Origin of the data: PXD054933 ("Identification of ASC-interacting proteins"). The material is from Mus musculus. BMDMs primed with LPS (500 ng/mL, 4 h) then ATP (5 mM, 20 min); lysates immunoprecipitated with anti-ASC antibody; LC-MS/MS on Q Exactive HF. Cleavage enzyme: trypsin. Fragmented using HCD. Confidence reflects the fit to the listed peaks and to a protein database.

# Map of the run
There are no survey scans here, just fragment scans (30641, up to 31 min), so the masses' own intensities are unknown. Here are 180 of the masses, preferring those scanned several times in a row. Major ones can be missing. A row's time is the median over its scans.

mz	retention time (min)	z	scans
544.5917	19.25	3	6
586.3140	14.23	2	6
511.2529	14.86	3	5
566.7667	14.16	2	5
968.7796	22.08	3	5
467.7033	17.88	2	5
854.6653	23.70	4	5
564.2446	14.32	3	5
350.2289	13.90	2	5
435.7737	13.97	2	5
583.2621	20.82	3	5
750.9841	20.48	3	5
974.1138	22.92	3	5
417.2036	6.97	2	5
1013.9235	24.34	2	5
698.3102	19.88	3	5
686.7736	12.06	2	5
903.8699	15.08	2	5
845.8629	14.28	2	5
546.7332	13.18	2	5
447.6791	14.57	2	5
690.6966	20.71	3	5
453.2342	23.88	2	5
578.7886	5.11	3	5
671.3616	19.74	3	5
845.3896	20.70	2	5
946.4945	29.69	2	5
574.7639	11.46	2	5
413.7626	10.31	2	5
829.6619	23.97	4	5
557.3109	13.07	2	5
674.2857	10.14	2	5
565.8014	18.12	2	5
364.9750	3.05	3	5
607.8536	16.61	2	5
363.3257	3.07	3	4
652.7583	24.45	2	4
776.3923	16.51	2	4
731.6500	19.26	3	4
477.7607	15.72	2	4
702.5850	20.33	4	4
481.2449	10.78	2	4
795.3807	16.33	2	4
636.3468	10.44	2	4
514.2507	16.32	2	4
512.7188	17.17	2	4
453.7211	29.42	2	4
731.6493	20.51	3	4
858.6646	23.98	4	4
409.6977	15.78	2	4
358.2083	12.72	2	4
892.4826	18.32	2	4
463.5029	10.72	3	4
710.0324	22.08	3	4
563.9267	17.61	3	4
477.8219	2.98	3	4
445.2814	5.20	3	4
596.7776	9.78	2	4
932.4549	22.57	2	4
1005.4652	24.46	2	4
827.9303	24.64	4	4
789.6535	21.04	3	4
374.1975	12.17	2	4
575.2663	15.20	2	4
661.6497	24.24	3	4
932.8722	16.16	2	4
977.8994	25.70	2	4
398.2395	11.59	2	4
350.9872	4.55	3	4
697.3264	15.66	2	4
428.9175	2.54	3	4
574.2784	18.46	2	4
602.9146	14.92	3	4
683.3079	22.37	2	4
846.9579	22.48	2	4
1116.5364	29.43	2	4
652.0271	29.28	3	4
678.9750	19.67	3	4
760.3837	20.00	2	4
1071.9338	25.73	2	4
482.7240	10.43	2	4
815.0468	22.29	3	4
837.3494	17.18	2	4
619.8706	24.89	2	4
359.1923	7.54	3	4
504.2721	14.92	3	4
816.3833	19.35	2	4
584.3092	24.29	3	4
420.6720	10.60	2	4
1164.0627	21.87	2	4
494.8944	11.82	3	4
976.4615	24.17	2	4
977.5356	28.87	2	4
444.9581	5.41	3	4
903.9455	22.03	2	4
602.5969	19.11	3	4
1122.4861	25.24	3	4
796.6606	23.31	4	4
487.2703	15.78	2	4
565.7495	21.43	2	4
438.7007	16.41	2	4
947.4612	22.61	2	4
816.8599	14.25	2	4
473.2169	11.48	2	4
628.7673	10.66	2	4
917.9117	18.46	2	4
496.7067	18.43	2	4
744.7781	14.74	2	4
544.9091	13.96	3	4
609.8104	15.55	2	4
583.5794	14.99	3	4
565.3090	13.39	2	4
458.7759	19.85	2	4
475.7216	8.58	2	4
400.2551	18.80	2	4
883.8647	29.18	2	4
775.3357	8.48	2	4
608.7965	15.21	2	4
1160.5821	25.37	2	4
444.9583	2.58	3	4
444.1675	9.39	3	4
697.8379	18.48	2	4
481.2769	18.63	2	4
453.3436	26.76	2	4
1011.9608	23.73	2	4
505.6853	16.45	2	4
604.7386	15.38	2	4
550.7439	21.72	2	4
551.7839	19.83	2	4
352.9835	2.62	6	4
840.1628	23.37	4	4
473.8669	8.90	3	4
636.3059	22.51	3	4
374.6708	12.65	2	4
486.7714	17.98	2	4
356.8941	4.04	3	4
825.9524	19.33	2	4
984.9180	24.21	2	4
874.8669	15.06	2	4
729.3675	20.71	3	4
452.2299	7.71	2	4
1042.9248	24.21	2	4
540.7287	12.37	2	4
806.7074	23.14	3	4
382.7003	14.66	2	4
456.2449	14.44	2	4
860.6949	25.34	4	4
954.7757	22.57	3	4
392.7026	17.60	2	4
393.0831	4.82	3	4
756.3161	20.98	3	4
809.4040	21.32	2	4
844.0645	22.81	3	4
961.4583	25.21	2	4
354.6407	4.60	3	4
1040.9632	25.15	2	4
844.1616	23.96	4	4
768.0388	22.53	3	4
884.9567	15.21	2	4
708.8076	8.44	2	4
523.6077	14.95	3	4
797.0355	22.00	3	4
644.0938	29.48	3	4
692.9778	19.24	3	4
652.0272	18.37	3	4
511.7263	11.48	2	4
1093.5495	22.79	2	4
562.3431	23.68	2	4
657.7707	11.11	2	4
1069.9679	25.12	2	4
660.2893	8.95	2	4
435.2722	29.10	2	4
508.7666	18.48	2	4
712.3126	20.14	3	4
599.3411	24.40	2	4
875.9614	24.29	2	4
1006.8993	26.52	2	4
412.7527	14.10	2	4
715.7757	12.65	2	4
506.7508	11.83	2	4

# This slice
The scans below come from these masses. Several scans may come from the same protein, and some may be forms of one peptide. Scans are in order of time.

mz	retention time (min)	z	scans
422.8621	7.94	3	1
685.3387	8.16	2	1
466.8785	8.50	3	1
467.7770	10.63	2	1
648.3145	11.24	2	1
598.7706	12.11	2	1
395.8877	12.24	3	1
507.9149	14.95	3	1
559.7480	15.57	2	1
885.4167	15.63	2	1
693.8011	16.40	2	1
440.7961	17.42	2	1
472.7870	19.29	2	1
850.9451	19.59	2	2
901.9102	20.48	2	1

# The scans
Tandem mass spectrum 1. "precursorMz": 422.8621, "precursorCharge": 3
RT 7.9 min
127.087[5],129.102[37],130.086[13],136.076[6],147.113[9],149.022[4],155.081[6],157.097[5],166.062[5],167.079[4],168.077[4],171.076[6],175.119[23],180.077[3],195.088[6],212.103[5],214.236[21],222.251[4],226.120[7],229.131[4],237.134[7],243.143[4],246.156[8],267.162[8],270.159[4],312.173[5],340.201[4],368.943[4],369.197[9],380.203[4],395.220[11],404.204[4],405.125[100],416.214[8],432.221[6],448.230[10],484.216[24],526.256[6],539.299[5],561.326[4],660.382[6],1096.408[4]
Match: no peptide assigned

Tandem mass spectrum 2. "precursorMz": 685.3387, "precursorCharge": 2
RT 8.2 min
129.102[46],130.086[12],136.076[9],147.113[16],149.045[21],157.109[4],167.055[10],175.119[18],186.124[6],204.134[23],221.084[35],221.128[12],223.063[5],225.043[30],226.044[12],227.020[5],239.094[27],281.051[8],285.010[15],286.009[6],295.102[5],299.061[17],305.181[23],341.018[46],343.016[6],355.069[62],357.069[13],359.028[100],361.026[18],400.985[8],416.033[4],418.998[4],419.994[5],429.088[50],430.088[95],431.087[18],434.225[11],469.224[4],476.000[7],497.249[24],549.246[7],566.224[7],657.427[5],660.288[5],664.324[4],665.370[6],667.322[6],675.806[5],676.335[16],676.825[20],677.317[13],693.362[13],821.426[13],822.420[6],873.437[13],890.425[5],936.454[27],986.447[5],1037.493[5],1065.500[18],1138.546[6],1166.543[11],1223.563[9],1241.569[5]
Match: RGGPEPVQDETGK, 0.99
Identified fragments:
129.102 y1-H2O
936.454 b9
497.249 b5
204.134 y2
305.181 y3
676.825 precursor-NH3^2
1065.500 b10
147.113 y1
676.335 precursor-H2O^2
677.317 y6
873.437 y8
693.362 b7
821.426 b8
130.086 y1-NH3
434.225 y4
1166.543 b11
1223.563 b12
549.246 y5
186.124 y2-H2O
665.370 a7
1138.546 y11-H2O
660.288 y6-NH3

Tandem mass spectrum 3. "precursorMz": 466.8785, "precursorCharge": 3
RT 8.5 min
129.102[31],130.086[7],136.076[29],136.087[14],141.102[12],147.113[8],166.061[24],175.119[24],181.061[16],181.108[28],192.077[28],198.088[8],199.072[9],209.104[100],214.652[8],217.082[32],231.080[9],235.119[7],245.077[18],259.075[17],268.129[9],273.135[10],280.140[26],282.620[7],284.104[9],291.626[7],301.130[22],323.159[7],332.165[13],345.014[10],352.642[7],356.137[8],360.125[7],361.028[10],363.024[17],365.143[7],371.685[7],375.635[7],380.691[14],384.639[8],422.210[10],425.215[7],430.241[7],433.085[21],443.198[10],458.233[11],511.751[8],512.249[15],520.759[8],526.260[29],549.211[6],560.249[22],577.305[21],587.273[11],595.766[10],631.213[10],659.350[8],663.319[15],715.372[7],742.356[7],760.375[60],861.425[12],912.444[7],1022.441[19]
Match: AHAPC[+58.0055]TPHTSYR, 0.90
Identified fragments:
209.104 b2
760.375 y6
136.076 imm(Y)
526.260 y4
181.108 a2
280.140 b3
175.119 y1
560.249 y9^2
1022.441 y8
259.075 internal PC[+58.0055]
663.319 y5
380.691 y6^2
332.165 y5^2
861.425 y7
595.766 y10^2
422.210 y7-H2O^2
443.198 y11^3
231.080 internal PC[+58.0055]-CO
371.685 y6-H2O^2
425.215 y3
742.356 y6-H2O
323.159 y5-H2O^2
235.119 internal PH
360.125 internal PC[+58.0055]T

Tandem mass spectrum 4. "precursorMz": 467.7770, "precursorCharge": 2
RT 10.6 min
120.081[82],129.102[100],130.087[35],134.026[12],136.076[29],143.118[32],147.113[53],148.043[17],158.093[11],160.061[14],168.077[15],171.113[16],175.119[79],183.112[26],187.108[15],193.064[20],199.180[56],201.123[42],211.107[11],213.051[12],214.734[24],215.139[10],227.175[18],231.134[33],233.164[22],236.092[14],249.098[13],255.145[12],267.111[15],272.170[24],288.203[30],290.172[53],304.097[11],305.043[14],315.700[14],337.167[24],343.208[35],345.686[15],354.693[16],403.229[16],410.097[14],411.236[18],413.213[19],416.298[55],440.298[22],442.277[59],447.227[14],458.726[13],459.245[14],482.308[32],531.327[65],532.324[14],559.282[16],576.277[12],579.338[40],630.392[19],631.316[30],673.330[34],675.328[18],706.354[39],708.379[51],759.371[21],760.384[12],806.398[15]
Match: LLEHVAPR, 0.99
Identified fragments:
175.119 y1
442.277 y4
199.180 a2
290.172 y5^2
708.379 y6
579.338 y5
343.208 y3
272.170 y2
411.236 y7^2
227.175 b2
354.693 y6^2
345.686 y6-H2O^2
255.145 y2-NH3
158.093 y1-NH3

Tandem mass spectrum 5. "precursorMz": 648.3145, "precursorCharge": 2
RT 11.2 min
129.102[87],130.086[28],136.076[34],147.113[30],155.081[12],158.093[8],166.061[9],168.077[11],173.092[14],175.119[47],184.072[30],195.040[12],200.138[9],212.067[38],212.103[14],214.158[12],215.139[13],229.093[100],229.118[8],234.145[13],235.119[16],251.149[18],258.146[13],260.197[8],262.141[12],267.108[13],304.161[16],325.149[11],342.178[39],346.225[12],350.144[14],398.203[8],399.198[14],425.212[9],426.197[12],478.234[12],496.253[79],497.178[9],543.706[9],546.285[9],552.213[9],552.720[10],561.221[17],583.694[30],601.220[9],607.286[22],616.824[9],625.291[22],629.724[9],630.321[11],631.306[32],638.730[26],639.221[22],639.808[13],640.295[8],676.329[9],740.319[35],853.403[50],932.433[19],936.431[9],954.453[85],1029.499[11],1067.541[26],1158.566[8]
Match: NNLTLDEPHDK, 0.99
Identified fragments:
229.093 b2
129.102 y1-H2O
954.453 y8
496.253 y4
853.403 y7
342.178 b3
212.067 b2-NH3
740.319 y6
147.113 y1
130.086 y1-NH3
1067.541 y9
607.286 y5-H2O
625.291 y5
235.119 internal PH
399.198 y3
350.144 internal PHD
215.139 internal LT
639.808 precursor-NH3^2
262.141 y2
426.197 b4-NH3
478.234 y4-H2O
325.149 b3-NH3
936.431 y8-H2O
425.212 b4-H2O
229.118 internal LD

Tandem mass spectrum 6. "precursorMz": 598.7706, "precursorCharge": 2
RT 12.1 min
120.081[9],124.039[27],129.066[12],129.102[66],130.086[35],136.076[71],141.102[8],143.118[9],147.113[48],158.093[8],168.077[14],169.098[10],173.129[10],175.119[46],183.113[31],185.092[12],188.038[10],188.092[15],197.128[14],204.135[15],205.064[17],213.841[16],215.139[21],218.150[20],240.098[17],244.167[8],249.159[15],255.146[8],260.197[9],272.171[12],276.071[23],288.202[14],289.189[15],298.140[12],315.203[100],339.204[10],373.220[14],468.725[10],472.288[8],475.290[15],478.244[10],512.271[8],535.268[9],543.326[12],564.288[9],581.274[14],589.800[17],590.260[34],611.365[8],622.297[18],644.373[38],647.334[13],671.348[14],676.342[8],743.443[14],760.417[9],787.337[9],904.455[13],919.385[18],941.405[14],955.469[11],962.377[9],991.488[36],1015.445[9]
Match: GM[+15.9949]SC[+58.0055]VTAVTPR isolated at M+1, 0.90
Identified fragments:
175.119 y1
644.373 y6
991.488 y9
205.064 b2
373.220 y3
743.443 y7
904.455 y8
543.326 y5
272.171 y2
255.146 y2-NH3
158.093 y1-NH3
472.288 y4

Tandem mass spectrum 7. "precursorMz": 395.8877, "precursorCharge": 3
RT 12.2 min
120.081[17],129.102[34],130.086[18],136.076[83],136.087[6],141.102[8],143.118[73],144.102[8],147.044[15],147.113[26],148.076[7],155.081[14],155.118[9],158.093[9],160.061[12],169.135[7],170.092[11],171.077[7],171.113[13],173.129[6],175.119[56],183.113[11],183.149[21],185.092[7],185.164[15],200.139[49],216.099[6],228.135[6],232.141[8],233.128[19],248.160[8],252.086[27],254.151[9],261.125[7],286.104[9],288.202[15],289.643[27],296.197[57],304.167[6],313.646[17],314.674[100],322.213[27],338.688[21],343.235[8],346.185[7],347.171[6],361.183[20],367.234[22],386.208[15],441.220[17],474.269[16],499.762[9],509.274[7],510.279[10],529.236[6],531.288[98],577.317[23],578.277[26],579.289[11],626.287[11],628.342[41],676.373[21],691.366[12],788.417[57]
Match: GLNIPLHHER, 0.99
Identified fragments:
143.118 a2
788.417 y6
175.119 y1
289.643 y4^2
578.277 y4
441.220 y3
171.113 b2
691.366 y5
158.093 y1-NH3
499.762 y8-NH3^2
346.185 y5^2

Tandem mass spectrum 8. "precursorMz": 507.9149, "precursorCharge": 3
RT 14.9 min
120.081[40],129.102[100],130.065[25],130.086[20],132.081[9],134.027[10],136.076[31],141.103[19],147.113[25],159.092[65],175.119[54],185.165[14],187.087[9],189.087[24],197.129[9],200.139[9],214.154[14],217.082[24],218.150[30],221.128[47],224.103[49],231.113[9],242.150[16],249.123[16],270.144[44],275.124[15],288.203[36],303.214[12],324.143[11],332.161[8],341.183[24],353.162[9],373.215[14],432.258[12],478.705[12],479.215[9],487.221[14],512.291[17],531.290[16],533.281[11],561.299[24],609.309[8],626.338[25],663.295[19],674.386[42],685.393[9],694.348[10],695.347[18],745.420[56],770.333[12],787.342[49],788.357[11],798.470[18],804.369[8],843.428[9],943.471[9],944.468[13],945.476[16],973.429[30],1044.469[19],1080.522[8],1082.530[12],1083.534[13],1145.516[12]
Match: KTFTAWC[+58.0055]NSHLR, 0.90
Identified fragments:
159.092 imm(W)
175.119 y1
787.342 y6
120.081 imm(F)
288.203 y2
973.429 y7
626.338 y5
1044.469 y8
512.291 y4
531.290 b5-H2O
487.221 y7^2
478.705 y7-NH3^2
770.333 y6-NH3
1145.516 y9
609.309 y5-NH3

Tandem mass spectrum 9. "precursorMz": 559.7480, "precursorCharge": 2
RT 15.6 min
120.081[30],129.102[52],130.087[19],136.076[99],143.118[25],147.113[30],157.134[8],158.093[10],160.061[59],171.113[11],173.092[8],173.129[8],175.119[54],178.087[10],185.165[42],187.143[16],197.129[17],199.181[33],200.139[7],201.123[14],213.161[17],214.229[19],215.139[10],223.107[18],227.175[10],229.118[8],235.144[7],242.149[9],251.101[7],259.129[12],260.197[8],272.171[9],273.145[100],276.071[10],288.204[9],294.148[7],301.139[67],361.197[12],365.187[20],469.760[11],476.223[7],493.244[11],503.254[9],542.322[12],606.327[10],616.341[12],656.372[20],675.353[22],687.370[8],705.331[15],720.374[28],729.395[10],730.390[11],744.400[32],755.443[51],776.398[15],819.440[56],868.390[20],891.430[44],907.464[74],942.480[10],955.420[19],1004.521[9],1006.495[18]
Match: YSYNTEWR, 0.99
Identified fragments:
136.076 imm(Y)
175.119 y1
868.390 y6
955.420 y7
223.107 a2
705.331 y5
361.197 y2
158.093 y1-NH3
251.101 b2

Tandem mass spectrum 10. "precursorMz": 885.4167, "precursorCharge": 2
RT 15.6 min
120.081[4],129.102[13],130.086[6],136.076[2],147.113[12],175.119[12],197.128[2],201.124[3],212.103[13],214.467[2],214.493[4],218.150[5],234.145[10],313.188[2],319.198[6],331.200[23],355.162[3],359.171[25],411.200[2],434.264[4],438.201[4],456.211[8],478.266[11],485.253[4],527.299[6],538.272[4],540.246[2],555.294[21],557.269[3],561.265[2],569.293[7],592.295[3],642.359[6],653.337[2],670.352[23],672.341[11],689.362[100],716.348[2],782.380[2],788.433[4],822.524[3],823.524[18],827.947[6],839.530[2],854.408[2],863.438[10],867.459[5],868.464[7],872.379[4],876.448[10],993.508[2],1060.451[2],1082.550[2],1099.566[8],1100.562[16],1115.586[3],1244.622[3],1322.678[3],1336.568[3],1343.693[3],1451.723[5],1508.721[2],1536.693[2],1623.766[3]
Match: GLGRDEEDTSFESLSK, 0.90
Identified fragments:
129.102 y1-H2O
147.113 y1
234.145 y2
130.086 y1-NH3
120.081 imm(F)
872.379 b8
434.264 y4
1336.568 b12
1060.451 b10
1536.693 b14
Likely also present: DREVGIPPEQSLETAK (2+, m/z 884.96): y2 218.150, y3 319.198, b5 557.269, b6 670.352, b9 993.508, y10 1099.566

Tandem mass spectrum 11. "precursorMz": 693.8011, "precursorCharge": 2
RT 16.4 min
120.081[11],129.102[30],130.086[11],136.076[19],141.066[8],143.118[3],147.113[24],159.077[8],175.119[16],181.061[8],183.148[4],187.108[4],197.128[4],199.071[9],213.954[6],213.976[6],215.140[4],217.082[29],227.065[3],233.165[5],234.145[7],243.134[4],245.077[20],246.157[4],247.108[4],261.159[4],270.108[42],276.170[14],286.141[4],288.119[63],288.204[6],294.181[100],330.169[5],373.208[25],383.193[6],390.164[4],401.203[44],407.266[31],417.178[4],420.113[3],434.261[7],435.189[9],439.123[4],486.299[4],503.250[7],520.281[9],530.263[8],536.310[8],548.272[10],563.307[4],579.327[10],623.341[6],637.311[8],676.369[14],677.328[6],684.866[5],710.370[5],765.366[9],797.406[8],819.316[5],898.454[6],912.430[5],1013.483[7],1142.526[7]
Compared with scan 10, the neutral mass is about 383.23 Da lighter. Recurring here: scan 10's y1, y2 and y4.
Match: DEEDTSFESLSK, 0.99
Identified fragments:
129.102 y1-H2O
217.082 a2
147.113 y1
245.077 b2
130.086 y1-NH3
120.081 imm(F)
797.406 y7
1013.483 y9
234.145 y2
1142.526 y10
434.261 y4
898.454 y8
710.370 y6
563.307 y5
227.065 b2-H2O

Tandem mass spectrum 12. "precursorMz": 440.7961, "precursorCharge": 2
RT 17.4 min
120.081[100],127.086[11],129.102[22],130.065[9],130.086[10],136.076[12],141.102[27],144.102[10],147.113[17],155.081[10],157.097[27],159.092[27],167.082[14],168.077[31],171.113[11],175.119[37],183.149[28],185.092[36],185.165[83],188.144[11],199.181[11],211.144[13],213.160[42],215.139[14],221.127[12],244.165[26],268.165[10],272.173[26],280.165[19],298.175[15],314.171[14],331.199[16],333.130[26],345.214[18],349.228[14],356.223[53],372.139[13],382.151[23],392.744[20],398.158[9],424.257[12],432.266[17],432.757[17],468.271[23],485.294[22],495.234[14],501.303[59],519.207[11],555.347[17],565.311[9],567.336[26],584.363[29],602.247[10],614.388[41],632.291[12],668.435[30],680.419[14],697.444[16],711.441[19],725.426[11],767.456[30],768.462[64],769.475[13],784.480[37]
Match: LVILPPTK, 0.95
Identified fragments:
185.165 a2
213.160 b2
668.435 y6
129.102 y1-H2O
345.214 y3
147.113 y1
555.347 y5
424.257 y4-H2O
130.086 y1-NH3

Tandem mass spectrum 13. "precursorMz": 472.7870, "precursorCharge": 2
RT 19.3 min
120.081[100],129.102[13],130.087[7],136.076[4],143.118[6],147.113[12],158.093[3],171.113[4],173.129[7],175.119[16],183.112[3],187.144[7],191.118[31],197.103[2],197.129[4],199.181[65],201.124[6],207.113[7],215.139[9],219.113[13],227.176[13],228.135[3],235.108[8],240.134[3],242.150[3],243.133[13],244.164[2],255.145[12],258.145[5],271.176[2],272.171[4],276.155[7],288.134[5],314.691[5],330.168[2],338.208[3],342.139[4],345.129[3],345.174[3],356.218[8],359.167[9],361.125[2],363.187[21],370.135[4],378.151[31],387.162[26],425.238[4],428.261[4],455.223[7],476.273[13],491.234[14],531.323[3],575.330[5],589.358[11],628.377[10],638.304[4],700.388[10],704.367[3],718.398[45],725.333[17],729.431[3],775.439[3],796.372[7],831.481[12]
Match: LIEILSEK, 0.99
Identified fragments:
199.181 a2
718.398 y6
363.187 y3
476.273 y4
227.176 b2
129.102 y1-H2O
147.113 y1
831.481 y7
589.358 y5
700.388 y6-H2O
356.218 b3
130.087 y1-NH3
276.155 y2
258.145 y2-H2O
338.208 b3-H2O
345.174 y3-H2O
330.168 internal LSE

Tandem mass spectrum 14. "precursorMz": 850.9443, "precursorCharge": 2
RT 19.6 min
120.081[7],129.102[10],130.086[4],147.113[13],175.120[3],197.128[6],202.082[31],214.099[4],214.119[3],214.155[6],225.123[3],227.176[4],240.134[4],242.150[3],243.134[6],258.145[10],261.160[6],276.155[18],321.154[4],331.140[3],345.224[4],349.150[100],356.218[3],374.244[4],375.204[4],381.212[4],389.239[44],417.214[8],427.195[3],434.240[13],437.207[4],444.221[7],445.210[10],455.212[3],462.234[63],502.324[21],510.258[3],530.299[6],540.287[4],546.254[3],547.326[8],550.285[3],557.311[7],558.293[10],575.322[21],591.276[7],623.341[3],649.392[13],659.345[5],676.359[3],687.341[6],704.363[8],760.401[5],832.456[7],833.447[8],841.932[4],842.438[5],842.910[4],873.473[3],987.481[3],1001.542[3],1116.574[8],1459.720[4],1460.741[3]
Match: QLETIDQLHLEYAK, 0.90
Identified fragments:
147.113 y1
129.102 y1-H2O
1116.574 y9
214.155 a2
842.438 precursor-NH3^2
760.401 y6
841.932 precursor-H2O^2
381.212 y3
130.086 y1-NH3
1459.720 y12
873.473 y7
242.150 b2
510.258 y4
1001.542 y8
455.212 b4-NH3
550.285 y9-NH3^2
225.123 b2-NH3
623.341 y5

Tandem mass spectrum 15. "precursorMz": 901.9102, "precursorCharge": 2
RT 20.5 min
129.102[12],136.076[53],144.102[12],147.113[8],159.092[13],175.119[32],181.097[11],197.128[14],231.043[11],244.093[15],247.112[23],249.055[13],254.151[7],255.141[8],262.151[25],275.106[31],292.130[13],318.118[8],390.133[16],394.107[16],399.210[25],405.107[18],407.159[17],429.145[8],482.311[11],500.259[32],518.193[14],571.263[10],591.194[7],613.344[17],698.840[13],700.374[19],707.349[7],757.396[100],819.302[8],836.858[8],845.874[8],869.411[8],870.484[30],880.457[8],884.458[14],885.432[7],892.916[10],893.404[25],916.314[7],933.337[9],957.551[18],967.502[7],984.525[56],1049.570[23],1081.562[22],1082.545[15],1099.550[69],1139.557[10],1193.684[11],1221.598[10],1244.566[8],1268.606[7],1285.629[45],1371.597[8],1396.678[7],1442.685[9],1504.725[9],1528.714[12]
Match: IC[+58.0055]DQWDNLGSLTHSR, 0.90
Identified fragments:
757.396 y7
1099.550 y10
984.525 y9
1285.629 y11
175.119 y1
500.259 y4
275.106 b2
870.484 y8
262.151 y2
893.404 precursor-NH3^2
399.210 y3
247.112 a2
700.374 y6
405.107 internal C[+58.0055]DQ
613.344 y5
390.133 b3
244.093 internal DQ
518.193 b4
159.092 imm(W)
698.840 y12-NH3^2
1528.714 y13
933.337 b7
836.858 y14-NH3^2
819.302 b6
967.502 y9-NH3
916.314 b7-NH3
1268.606 y11-NH3
707.349 y12^2

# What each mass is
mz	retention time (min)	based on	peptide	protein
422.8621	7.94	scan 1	not assigned	-
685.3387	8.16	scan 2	RGGPEPVQDETGK	Sipa1
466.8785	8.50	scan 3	AHAPC[+58.0055]TPHTSYR	Sipa1
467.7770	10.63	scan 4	LLEHVAPR	Sipa1
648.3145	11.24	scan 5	NNLTLDEPHDK	Tank
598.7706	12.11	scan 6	GM[+15.9949]SC[+58.0055]VTAVTPR isolated at M+1	Tank
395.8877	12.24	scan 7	GLNIPLHHER	Tank
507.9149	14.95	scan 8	KTFTAWC[+58.0055]NSHLR	Actn4 (or a close relative)
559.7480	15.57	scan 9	YSYNTEWR	Tmem43
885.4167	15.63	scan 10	GLGRDEEDTSFESLSK	Tank
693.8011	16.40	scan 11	DEEDTSFESLSK	Tank
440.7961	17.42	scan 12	LVILPPTK	Sipa1
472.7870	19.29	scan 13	LIEILSEK	Rrbp1
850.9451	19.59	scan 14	QLETIDQLHLEYAK	Actn4
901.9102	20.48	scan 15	IC[+58.0055]DQWDNLGSLTHSR	Actn4

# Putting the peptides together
- Scans 2, 3, 4 and 12: 4 peptides of Signal-induced proliferation-associated protein 1 (Sipa1, P46062). These scans cover residues 290-297, 458-469 and 780-800 of its 1037 residues.
- Scans 5, 6, 7, 10 and 11: 5 peptides of TRAF family member-associated NF-kappa-B activator (Tank, P70347). These scans cover residues 122-132, 159-168 and 238-264 of its 448 residues.
- Scans 8, 14 and 15: 3 peptides of Alpha-actinin-4 (Actn4, P57780). These scans cover residues 55-66, 499-513 and 523-536 of its 912 residues. 1 of the peptides could also come from a close relative.